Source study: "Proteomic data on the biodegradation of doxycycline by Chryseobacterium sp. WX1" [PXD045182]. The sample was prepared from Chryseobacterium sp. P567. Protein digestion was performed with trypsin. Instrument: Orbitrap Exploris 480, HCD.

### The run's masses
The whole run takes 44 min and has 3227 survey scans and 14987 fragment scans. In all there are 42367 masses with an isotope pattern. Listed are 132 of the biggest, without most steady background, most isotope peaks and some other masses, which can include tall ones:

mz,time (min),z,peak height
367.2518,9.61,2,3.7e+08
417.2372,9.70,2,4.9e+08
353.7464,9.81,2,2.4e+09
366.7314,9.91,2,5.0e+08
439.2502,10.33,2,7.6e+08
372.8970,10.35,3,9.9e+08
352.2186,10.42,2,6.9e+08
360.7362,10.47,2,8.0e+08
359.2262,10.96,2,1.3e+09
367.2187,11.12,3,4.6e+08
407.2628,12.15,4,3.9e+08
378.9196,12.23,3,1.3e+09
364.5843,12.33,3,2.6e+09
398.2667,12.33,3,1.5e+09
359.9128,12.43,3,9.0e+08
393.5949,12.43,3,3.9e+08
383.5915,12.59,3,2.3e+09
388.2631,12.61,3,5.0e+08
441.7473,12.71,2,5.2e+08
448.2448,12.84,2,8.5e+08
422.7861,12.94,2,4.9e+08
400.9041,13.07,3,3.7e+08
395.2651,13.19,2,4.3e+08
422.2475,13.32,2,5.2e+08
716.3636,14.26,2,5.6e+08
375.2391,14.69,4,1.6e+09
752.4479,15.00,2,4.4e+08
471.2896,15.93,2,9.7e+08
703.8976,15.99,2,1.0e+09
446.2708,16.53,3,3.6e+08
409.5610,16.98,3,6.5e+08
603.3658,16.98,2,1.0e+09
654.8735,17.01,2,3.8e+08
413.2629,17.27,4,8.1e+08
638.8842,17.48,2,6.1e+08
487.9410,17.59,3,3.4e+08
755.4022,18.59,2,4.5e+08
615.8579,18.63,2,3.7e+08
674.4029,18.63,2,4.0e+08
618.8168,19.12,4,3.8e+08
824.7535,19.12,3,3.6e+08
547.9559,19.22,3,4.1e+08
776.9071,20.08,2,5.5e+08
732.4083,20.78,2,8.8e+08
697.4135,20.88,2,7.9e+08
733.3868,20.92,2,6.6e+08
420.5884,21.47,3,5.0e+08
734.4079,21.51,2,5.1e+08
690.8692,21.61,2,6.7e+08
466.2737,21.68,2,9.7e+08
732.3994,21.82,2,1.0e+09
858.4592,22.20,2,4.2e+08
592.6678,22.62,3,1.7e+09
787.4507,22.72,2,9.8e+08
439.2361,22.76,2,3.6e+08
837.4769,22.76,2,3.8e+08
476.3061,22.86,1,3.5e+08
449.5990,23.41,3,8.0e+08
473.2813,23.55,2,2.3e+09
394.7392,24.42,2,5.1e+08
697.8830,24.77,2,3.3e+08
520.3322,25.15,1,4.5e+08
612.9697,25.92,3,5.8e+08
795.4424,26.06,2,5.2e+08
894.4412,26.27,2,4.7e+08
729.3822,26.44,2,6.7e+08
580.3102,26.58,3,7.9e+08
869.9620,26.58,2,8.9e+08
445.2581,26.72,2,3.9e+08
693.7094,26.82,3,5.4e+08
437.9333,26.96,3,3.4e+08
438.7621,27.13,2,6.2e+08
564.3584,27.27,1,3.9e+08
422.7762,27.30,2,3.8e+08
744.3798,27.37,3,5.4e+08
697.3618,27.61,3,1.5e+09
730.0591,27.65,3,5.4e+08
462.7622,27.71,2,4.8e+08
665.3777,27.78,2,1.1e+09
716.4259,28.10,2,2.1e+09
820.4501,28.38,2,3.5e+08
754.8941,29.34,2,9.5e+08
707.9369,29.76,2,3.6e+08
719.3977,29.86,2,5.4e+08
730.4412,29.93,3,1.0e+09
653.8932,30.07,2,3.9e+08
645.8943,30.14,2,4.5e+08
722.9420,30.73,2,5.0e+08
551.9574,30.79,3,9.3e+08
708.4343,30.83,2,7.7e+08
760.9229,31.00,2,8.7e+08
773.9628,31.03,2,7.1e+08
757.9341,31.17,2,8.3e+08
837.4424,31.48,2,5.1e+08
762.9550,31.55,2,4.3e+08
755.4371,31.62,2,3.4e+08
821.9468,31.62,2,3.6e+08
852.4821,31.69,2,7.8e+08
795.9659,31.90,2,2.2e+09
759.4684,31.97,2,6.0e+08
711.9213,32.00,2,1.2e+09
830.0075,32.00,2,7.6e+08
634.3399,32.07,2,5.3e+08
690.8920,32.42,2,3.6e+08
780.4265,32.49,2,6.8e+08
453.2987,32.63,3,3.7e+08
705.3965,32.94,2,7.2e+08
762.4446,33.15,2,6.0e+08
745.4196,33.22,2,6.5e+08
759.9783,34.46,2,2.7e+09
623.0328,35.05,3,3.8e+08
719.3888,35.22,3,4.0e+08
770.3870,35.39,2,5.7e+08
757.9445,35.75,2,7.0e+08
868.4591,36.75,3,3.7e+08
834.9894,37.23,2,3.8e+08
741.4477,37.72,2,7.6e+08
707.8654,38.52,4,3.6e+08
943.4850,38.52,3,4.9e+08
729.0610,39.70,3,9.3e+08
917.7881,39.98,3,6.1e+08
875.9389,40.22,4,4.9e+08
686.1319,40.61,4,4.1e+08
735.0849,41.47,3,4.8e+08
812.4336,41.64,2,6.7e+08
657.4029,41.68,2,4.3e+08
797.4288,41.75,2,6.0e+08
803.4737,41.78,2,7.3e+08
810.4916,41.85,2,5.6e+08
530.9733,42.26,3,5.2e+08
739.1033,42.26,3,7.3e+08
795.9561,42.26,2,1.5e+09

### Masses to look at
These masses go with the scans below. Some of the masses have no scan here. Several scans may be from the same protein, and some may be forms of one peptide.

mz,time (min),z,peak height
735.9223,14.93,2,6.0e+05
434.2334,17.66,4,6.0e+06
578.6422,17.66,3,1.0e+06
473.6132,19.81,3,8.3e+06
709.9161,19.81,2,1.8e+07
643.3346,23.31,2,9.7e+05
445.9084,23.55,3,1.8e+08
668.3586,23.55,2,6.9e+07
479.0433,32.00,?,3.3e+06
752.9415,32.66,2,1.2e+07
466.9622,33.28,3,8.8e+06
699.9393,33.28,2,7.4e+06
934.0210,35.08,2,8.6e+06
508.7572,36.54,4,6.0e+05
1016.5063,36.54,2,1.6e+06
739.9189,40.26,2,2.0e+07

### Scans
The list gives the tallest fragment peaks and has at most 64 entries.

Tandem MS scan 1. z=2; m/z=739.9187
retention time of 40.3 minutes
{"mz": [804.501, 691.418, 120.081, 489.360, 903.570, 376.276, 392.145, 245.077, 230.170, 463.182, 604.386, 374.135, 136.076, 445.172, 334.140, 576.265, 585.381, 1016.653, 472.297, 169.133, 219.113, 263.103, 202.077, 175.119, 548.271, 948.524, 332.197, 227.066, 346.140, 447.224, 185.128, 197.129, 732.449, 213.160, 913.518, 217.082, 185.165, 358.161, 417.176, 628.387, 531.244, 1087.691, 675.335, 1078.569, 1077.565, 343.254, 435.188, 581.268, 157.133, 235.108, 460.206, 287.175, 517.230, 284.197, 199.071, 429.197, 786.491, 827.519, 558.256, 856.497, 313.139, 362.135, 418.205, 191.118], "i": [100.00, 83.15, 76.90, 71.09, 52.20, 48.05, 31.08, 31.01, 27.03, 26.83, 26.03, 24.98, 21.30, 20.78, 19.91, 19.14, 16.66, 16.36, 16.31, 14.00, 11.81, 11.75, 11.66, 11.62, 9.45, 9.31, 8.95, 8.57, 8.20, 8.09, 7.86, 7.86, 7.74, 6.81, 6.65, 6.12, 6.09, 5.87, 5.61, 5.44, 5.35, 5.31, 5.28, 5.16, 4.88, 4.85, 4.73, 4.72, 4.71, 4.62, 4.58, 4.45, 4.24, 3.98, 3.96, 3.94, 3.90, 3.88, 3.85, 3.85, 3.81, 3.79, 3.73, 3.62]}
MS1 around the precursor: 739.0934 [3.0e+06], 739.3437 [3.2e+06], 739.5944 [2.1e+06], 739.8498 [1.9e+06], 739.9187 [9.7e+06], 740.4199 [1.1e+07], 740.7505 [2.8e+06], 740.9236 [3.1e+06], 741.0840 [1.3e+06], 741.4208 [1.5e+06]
Likeliest peptide: EDFALVISDIK[TMT6plex]
ID confidence: 0.99
Fragment ions: 376.276 y1 | 489.360 y2 | 604.386 y3 | 691.418 y4 | 804.501 y5 | 903.570 y6 | 1016.653 y7 | 1087.691 y8 | 245.077 b2 | 392.145 b3 | 463.182 b4 | 576.265 b5 | 675.335 b6 | 786.491 y5-H2O | 227.066 b2-H2O | 374.135 b3-H2O | 445.172 b4-H2O | 558.256 b5-H2O | 217.082 a2 | 435.188 a4 | 548.271 a5 | 157.133 internal AL-CO | 185.128 internal AL | 185.165 internal LV-CO | 191.118 internal FA-CO | 213.160 internal LV | 219.113 internal FA | 235.108 internal DF-CO | 263.103 internal DF | 284.197 internal ALV | 332.197 internal FAL | 334.140 internal DFA | 447.224 internal DFAL | 120.081 imm. F | 230.170 tag ion

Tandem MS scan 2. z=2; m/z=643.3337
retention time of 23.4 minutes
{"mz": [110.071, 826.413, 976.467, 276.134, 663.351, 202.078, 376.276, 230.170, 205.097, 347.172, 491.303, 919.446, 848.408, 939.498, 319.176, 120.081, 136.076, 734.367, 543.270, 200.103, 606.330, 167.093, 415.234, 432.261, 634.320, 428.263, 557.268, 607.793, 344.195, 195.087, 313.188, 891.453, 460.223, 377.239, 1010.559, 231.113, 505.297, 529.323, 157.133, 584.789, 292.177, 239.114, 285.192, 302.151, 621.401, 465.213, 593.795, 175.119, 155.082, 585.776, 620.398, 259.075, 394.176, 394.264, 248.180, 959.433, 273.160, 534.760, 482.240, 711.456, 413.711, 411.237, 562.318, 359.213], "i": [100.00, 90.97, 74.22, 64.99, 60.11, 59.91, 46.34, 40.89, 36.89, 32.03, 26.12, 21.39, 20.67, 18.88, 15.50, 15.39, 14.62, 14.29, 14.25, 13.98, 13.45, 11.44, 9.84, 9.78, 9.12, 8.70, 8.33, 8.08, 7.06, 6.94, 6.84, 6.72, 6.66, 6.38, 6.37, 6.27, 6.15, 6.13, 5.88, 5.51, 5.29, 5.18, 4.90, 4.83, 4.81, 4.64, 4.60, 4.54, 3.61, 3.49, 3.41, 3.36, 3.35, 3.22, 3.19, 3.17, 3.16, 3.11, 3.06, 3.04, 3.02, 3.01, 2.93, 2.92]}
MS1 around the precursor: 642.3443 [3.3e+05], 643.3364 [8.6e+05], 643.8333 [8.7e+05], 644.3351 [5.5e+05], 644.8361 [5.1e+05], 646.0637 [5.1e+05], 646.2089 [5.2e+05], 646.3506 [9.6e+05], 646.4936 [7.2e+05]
Likeliest peptide: FGAAIYGDDK[TMT6plex]
ID confidence: 0.99
Fragment ions: 376.276 y1 | 491.303 y2 | 606.330 y3 | 663.351 y4 | 826.413 y5 | 413.711 y5++ | 939.498 y6 | 205.097 b2 | 276.134 b3 | 347.172 b4 | 319.176 a4 | 200.103 internal GAA | 313.188 internal GAAI | 120.081 imm. F | 136.076 imm. Y | 230.170 tag ion

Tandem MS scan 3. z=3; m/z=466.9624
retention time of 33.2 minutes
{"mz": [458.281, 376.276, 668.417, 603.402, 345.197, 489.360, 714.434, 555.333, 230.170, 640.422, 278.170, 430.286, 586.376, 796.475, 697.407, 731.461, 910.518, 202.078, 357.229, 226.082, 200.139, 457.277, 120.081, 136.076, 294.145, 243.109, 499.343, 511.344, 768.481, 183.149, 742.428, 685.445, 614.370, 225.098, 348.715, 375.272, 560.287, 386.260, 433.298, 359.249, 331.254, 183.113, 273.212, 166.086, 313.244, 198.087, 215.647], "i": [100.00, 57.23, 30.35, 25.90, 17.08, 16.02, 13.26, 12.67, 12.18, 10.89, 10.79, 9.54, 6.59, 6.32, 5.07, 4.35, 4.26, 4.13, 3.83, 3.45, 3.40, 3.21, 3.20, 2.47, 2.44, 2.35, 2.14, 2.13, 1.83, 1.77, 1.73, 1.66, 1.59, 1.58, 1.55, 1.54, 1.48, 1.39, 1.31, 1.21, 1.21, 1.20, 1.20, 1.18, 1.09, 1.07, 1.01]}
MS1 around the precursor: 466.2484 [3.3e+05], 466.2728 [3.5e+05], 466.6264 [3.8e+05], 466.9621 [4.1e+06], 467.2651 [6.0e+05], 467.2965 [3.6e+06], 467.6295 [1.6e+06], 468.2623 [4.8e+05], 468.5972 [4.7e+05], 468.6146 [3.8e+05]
Likeliest peptide: [TMT6plex]-DLPLQNIK[TMT6plex]
ID confidence: 0.99
Fragment ions: 376.276 y1 | 489.360 y2 | 603.402 y3 | 731.461 y4 | 345.197 b1 | 458.281 b2 | 555.333 b3 | 668.417 b4 | 796.475 b5 | 910.518 b6 | 359.249 y1-NH3 | 586.376 y3-NH3 | 714.434 y4-NH3 | 430.286 a2 | 640.422 a4 | 768.481 a5 | 243.109 internal QN | 230.170 tag ion

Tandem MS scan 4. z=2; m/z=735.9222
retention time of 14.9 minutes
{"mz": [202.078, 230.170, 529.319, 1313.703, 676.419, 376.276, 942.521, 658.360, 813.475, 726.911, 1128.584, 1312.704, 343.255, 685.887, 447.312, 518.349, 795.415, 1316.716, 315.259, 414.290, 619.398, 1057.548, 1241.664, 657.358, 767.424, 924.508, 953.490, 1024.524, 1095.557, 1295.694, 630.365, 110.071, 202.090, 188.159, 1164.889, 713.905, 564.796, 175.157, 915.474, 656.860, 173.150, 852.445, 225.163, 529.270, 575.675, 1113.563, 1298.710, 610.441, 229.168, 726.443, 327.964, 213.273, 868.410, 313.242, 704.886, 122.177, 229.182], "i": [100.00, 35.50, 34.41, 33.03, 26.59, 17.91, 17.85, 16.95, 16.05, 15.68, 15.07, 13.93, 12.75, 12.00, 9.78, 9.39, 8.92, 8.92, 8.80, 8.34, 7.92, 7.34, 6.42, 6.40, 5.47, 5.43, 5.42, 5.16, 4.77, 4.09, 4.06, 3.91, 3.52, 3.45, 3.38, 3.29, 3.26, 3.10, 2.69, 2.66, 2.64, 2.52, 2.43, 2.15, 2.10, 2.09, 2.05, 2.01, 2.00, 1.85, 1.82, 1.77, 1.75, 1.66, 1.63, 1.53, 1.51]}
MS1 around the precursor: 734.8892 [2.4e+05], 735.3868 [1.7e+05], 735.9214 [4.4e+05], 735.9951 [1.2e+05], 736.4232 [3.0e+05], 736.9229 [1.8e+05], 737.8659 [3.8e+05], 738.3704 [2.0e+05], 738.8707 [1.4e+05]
Likeliest peptide: [TMT6plex]-IADEHGTAAK[TMT6plex]
ID confidence: 0.99
Fragment ions: 376.276 y1 | 447.312 y2 | 518.349 y3 | 619.398 y4 | 676.419 y5 | 813.475 y6 | 942.521 y7 | 1057.548 y8 | 1128.584 y9 | 564.796 y9++ | 343.255 b1 | 414.290 b2 | 529.319 b3 | 658.360 b4 | 795.415 b5 | 852.445 b6 | 953.490 b7 | 1024.524 b8 | 1095.557 b9 | 924.508 y7-H2O | 315.259 a1 | 630.365 a4 | 767.424 a5 | 726.911 precursor-H2O++ | 110.071 imm. H | 230.170 tag ion

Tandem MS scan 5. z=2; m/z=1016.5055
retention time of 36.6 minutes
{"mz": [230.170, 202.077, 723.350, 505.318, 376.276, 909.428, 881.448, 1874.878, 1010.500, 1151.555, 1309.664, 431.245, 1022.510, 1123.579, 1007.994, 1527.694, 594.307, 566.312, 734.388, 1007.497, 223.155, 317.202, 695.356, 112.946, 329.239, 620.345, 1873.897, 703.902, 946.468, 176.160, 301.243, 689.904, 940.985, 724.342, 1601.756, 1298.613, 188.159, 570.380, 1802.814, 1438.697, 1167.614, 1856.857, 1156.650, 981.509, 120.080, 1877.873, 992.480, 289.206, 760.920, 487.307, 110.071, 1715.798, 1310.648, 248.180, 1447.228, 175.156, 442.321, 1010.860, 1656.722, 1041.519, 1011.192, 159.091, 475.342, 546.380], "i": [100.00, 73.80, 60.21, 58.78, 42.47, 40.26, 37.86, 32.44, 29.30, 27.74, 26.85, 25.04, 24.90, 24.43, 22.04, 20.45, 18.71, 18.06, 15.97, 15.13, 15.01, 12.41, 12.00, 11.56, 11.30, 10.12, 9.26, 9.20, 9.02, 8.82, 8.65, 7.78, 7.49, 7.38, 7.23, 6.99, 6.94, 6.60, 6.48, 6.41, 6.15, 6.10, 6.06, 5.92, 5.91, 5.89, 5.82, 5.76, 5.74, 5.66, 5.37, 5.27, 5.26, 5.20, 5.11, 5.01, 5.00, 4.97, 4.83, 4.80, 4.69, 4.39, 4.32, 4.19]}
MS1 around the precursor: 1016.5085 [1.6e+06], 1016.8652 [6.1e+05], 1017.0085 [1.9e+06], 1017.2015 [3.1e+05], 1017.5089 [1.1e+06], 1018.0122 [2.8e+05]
Likeliest peptide: [TMT6plex]-SNYEWLQ[Deamidated]FNDEK[TMT6plex]
ID confidence: 0.99
Fragment ions: 376.276 y1 | 505.318 y2 | 620.345 y3 | 734.388 y4 | 881.448 y5 | 1010.500 y6 | 1123.579 y7 | 1309.664 y8 | 1438.697 y9 | 1601.756 y10 | 1715.798 y11 | 317.202 b1 | 431.245 b2 | 594.307 b3 | 723.350 b4 | 909.428 b5 | 1022.510 b6 | 1151.555 b7 | 1298.613 b8 | 1527.694 b10 | 1656.722 b11 | 487.307 y2-H2O | 992.480 y6-H2O | 289.206 a1 | 566.312 a3 | 695.356 a4 | 1007.497 precursor-H2O++ | 1007.994 precursor-NH3++ | 120.080 imm. F | 159.091 imm. W | 230.170 tag ion

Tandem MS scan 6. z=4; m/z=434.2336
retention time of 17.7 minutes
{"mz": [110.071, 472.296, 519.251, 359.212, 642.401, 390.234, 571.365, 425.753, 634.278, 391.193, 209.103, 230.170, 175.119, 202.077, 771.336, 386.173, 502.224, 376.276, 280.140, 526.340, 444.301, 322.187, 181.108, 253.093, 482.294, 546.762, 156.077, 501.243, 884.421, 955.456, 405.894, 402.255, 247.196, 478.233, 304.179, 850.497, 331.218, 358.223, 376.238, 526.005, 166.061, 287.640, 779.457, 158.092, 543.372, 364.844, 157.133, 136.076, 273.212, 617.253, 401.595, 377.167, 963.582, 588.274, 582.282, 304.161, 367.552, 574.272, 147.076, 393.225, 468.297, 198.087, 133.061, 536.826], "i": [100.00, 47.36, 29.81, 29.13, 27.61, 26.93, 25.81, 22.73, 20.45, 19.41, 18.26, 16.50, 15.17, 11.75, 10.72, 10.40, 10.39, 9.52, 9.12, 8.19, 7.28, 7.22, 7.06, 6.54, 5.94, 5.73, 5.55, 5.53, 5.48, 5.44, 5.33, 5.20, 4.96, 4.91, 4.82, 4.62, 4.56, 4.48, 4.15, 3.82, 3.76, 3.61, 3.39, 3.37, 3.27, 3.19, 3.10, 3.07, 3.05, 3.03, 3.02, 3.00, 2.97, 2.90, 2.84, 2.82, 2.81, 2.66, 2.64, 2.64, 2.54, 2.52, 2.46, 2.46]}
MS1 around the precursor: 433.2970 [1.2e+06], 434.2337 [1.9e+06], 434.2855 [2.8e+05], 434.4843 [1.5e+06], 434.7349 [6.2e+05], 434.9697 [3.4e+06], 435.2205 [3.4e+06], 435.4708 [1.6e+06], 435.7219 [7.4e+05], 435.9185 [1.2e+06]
Likeliest peptide: [TMT6plex]-ELVAHAIHN[Deamidated]QSER
ID confidence: 0.99
Fragment ions: 175.119 y1 | 304.161 y2 | 391.193 y3 | 519.251 y4 | 634.278 y5 | 771.336 y6 | 386.173 y6++ | 884.421 y7 | 955.456 y8 | 478.233 y8++ | 546.762 y9++ | 364.844 y9+++ | 582.282 y10++ | 359.212 b1 | 472.296 b2 | 571.365 b3 | 642.401 b4 | 779.457 b5 | 390.234 b5++ | 850.497 b6 | 425.753 b6++ | 963.582 b7 | 482.294 b7++ | 367.552 b8+++ | 405.894 b9+++ | 158.092 y1-NH3 | 501.243 y4-H2O | 502.224 y4-NH3 | 617.253 y5-NH3 | 377.167 y6-H2O++ | 331.218 a1 | 444.301 a2 | 543.372 a3 | 181.108 internal AH-CO | 209.103 internal AH | 253.093 internal HN[Deamidated] | 280.140 internal AHA | 322.187 internal HAI | 393.225 internal AHAI | 110.071 imm. H | 230.170 tag ion

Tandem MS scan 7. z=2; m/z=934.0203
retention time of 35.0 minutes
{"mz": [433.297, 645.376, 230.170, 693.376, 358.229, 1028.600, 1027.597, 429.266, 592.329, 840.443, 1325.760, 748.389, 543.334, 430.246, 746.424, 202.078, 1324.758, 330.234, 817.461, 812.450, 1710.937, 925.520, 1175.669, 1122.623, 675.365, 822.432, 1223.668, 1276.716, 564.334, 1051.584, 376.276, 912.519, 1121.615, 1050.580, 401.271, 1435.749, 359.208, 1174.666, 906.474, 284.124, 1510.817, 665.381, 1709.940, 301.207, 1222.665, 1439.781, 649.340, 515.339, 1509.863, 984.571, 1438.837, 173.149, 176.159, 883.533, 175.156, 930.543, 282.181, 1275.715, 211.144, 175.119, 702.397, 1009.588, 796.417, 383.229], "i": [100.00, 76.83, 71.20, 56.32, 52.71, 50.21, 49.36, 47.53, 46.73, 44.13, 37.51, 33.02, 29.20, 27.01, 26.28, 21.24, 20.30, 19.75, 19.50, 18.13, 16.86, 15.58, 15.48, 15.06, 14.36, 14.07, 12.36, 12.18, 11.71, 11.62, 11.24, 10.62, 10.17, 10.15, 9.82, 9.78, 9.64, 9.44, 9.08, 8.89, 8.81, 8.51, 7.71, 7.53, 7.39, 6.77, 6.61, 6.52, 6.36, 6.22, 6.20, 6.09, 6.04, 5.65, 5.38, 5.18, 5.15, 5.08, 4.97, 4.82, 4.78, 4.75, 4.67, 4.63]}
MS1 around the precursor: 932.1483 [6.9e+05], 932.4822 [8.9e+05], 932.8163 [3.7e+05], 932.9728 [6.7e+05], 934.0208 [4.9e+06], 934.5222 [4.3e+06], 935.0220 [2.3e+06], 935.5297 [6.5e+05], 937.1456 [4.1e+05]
Likeliest peptide: [TMT6plex]-QAYTFPLATPDGK[TMT6plex]
ID confidence: 0.99
Fragment ions: 376.276 y1 | 433.297 y2 | 645.376 y4 | 746.424 y5 | 817.461 y6 | 930.543 y7 | 1027.597 y8 | 1174.666 y9 | 1275.715 y10 | 358.229 b1 | 429.266 b2 | 592.329 b3 | 693.376 b4 | 840.443 b5 | 1050.580 b7 | 1121.615 b8 | 1222.665 b9 | 1009.588 y8-H2O | 675.365 b4-H2O | 822.432 b5-H2O | 330.234 a1 | 401.271 a2 | 564.334 a3 | 665.381 a4 | 812.450 a5 | 211.144 internal PL | 282.181 internal PLA | 383.229 internal PLAT | 230.170 tag ion | 1028.600 y8 M+1 | 1051.584 b7 M+1

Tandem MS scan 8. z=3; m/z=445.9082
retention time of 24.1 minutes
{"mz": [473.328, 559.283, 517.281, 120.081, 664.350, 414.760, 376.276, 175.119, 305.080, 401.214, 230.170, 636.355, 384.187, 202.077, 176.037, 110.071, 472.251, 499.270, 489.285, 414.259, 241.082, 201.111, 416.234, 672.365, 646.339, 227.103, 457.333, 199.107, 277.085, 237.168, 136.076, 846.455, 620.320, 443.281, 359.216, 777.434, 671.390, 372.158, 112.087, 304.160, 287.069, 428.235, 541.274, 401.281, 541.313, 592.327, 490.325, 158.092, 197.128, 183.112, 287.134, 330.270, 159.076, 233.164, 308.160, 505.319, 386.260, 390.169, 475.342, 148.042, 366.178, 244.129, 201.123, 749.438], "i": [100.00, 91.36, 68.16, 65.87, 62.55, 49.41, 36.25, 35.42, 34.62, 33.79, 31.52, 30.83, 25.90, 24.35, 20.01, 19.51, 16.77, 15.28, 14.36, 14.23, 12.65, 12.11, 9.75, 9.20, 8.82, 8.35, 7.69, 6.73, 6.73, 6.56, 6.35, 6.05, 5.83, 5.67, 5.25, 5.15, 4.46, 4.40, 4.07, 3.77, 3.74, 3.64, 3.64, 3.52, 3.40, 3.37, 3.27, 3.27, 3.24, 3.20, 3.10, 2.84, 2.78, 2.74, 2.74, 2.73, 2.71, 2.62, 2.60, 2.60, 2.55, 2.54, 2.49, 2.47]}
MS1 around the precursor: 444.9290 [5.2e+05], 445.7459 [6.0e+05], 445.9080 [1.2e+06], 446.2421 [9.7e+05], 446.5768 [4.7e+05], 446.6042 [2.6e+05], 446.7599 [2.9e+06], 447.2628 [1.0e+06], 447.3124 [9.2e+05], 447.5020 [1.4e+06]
Likeliest peptide: [TMT6plex]-EGTFISAPER
ID confidence: 0.99
Fragment ions: 175.119 y1 | 304.160 y2 | 401.214 y3 | 201.111 y3++ | 472.251 y4 | 559.283 y5 | 672.365 y6 | 359.216 b1 | 416.234 b2 | 517.281 b3 | 664.350 b4 | 777.434 b5 | 158.092 y1-NH3 | 287.134 y2-NH3 | 384.187 y3-NH3 | 541.274 y5-H2O | 499.270 b3-H2O | 646.339 b4-H2O | 846.455 b6-H2O | 489.285 a3 | 636.355 a4 | 749.438 a5 | 159.076 internal GT | 183.112 internal IS-H2O | 199.107 internal PE-CO | 201.123 internal IS | 227.103 internal PE | 112.087 imm. R-NH3 | 120.081 imm. F | 230.170 tag ion

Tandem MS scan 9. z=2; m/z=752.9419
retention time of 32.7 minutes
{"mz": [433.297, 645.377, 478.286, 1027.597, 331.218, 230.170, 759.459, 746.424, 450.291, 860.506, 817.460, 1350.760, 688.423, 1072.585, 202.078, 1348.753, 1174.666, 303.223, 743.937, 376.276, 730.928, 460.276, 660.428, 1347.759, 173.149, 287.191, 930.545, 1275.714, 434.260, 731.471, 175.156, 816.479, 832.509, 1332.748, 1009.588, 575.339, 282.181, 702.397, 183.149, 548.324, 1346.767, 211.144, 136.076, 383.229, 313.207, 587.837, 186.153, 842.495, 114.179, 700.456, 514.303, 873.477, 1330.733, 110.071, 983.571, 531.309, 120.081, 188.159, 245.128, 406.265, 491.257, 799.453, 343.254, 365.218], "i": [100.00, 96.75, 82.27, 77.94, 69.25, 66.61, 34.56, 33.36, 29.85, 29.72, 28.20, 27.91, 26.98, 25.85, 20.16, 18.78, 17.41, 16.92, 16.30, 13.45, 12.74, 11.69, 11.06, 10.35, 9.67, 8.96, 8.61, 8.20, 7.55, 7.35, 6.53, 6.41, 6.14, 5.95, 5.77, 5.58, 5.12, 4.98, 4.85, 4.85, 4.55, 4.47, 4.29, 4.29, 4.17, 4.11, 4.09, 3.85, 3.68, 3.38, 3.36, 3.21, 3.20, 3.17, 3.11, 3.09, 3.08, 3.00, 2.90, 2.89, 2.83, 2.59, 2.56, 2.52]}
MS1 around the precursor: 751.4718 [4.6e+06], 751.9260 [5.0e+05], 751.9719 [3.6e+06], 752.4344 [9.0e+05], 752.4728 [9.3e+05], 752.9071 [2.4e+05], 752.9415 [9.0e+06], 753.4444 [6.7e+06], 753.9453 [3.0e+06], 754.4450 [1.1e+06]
Compared with scan 7, the neutral mass is about 362.16 Da lighter. Recurring here: that scan's y1, y2, y4, y5, y6, y7, y8 and y9. Moved by the same mass: that scan's b4 to 331.218 (b1 here), b5 to 478.286 (b2 here), b7 to 688.423 (b4 here), b8 to 759.459 (b5 here), b9 to 860.506 (b6 here).
Likeliest peptide: [TMT6plex]-TFPLATPDGK[TMT6plex]
ID confidence: 0.99
Fragment ions: 376.276 y1 | 433.297 y2 | 548.324 y3 | 645.377 y4 | 746.424 y5 | 817.460 y6 | 930.545 y7 | 1027.597 y8 | 514.303 y8++ | 1174.666 y9 | 587.837 y9++ | 331.218 b1 | 478.286 b2 | 575.339 b3 | 688.423 b4 | 759.459 b5 | 860.506 b6 | 1072.585 b8 | 799.453 y6-H2O | 1009.588 y8-H2O | 460.276 b2-H2O | 842.495 b6-H2O | 303.223 a1 | 450.291 a2 | 660.428 a4 | 832.509 a6 | 743.937 precursor-H2O++ | 183.149 internal PL-CO | 211.144 internal PL | 245.128 internal FP | 282.181 internal PLA | 383.229 internal PLAT | 120.081 imm. F | 230.170 tag ion

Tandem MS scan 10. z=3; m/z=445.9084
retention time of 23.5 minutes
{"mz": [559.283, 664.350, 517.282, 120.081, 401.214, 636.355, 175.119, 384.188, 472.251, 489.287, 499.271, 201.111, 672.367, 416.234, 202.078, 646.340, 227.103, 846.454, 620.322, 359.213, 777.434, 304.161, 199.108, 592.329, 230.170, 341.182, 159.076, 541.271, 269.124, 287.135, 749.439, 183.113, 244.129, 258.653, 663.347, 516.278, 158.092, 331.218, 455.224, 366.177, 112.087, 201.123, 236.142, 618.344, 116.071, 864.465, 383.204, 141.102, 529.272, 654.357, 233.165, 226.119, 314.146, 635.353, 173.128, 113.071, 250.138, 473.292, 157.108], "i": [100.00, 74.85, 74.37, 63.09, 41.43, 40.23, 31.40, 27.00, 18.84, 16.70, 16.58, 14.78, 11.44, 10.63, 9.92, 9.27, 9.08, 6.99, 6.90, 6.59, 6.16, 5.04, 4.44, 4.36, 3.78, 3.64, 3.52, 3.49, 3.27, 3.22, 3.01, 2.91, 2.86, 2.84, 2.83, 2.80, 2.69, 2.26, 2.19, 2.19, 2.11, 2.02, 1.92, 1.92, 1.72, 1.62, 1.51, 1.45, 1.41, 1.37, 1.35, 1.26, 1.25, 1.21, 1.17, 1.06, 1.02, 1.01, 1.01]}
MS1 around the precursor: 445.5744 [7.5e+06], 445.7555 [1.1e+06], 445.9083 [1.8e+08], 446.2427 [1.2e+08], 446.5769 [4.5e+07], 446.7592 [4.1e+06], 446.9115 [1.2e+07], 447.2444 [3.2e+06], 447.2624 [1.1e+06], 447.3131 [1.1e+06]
The same precursor as scan 8. Recurring here: that scan's b5, y1, y2, y3, y3++, y4, y5 and y6.
Likeliest peptide: [TMT6plex]-EGTFISAPER
ID confidence: 0.99
Fragment ions: 175.119 y1 | 304.161 y2 | 401.214 y3 | 201.111 y3++ | 472.251 y4 | 559.283 y5 | 672.367 y6 | 359.213 b1 | 416.234 b2 | 517.282 b3 | 664.350 b4 | 777.434 b5 | 864.465 b6 | 157.108 y1-H2O | 158.092 y1-NH3 | 287.135 y2-NH3 | 383.204 y3-H2O | 384.188 y3-NH3 | 455.224 y4-NH3 | 541.271 y5-H2O | 654.357 y6-H2O | 499.271 b3-H2O | 646.340 b4-H2O | 846.454 b6-H2O | 331.218 a1 | 489.287 a3 | 636.355 a4 | 749.439 a5 | 159.076 internal GT | 173.128 internal IS-CO | 183.113 internal IS-H2O | 199.108 internal PE-CO | 201.123 internal IS | 227.103 internal PE | 112.087 imm. R-NH3 | 120.081 imm. F | 230.170 tag ion

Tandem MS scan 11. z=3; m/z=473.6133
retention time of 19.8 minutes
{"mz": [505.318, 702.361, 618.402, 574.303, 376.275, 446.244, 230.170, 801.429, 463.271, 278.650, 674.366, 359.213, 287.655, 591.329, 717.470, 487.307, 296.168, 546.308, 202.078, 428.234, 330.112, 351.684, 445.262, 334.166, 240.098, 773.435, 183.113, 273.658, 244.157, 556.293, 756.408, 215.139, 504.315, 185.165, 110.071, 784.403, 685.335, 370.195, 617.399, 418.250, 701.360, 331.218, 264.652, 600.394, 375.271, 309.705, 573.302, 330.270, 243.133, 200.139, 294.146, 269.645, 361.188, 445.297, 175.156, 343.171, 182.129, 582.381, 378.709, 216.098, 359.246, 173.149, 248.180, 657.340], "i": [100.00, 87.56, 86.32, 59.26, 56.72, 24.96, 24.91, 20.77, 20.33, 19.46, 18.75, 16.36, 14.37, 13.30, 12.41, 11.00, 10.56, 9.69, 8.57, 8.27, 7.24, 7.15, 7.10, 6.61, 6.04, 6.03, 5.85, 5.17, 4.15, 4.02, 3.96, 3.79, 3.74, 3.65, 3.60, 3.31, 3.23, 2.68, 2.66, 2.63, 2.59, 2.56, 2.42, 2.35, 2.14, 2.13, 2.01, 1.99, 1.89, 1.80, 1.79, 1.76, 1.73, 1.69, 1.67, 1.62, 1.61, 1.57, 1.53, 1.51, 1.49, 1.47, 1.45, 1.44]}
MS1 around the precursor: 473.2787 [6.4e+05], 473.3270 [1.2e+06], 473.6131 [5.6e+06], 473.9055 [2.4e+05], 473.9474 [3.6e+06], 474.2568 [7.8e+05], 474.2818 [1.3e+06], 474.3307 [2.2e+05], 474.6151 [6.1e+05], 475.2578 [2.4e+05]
Likeliest peptide: [TMT6plex]-ESQQVIEK[TMT6plex]
ID confidence: 0.99
Fragment ions: 376.275 y1 | 505.318 y2 | 618.402 y3 | 309.705 y3++ | 717.470 y4 | 359.213 b1 | 446.244 b2 | 574.303 b3 | 702.361 b4 | 801.429 b5 | 487.307 y2-H2O | 244.157 y2-H2O++ | 600.394 y3-H2O | 428.234 b2-H2O | 556.293 b3-H2O | 685.335 b4-NH3 | 784.403 b5-NH3 | 331.218 a1 | 418.250 a2 | 546.308 a3 | 674.366 a4 | 773.435 a5 | 215.139 internal IE-CO | 216.098 internal SQ | 243.133 internal IE | 230.170 tag ion

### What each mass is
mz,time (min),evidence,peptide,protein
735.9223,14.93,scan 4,[TMT6plex]-IADEHGTAAK[TMT6plex],Sigma-54-dependent Fis family transcriptional regulator (A0A411DTI8)
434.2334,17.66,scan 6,[TMT6plex]-ELVAHAIHN[Deamidated]QSER,Sigma-54-dependent Fis family transcriptional regulator (A0A411DTI8)
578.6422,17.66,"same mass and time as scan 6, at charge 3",[TMT6plex]-ELVAHAIHN[Deamidated]QSER,Sigma-54-dependent Fis family transcriptional regulator (A0A411DTI8)
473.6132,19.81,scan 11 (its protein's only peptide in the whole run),[TMT6plex]-ESQQVIEK[TMT6plex],XRE family transcriptional regulator (A0A411DS86) (rests on one peptide)
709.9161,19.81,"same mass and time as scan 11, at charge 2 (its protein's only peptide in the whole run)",[TMT6plex]-ESQQVIEK[TMT6plex],XRE family transcriptional regulator (A0A411DS86) (rests on one peptide)
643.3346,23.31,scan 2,FGAAIYGDDK[TMT6plex],rpsD
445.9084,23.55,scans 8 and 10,[TMT6plex]-EGTFISAPER,rpsD
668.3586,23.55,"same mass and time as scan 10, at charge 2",[TMT6plex]-EGTFISAPER,rpsD
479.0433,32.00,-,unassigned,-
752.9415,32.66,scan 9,[TMT6plex]-TFPLATPDGK[TMT6plex],Uncharacterized protein (A0A411DIE3)
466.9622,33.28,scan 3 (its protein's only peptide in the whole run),[TMT6plex]-DLPLQNIK[TMT6plex],Uroporphyrinogen-III synthase (A0A411DRJ2) (rests on one peptide)
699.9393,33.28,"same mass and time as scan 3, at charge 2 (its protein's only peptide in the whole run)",[TMT6plex]-DLPLQNIK[TMT6plex],Uroporphyrinogen-III synthase (A0A411DRJ2) (rests on one peptide)
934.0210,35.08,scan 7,[TMT6plex]-QAYTFPLATPDGK[TMT6plex],Uncharacterized protein (A0A411DIE3)
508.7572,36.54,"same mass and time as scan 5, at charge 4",[TMT6plex]-SNYEWLQ[Deamidated]FNDEK[TMT6plex],a variant or close relative of rpsD
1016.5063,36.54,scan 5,[TMT6plex]-SNYEWLQ[Deamidated]FNDEK[TMT6plex],a variant or close relative of rpsD
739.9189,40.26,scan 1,EDFALVISDIK[TMT6plex],Sigma-54-dependent Fis family transcriptional regulator (A0A411DTI8)

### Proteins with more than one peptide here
- Scans 1, 4 and 6: 3 peptides of Sigma-54-dependent Fis family transcriptional regulator (EU348_21545, A0A411DTI8, Chryseobacterium indologenes). These scans cover residues 46-56, 183-195 and 337-346 of its 394 residues.
- Scans 2, 5, 8 and 10: 3 peptides of Small ribosomal subunit protein uS4 (rpsD, A0A0N0IVD3, Chryseobacterium indologenes) or of its close relatives.
- Scans 7 and 9: 2 peptides of Uncharacterized protein (EU348_02750, A0A411DIE3, Chryseobacterium indologenes). These scans cover residues 250-262 of its 405 residues.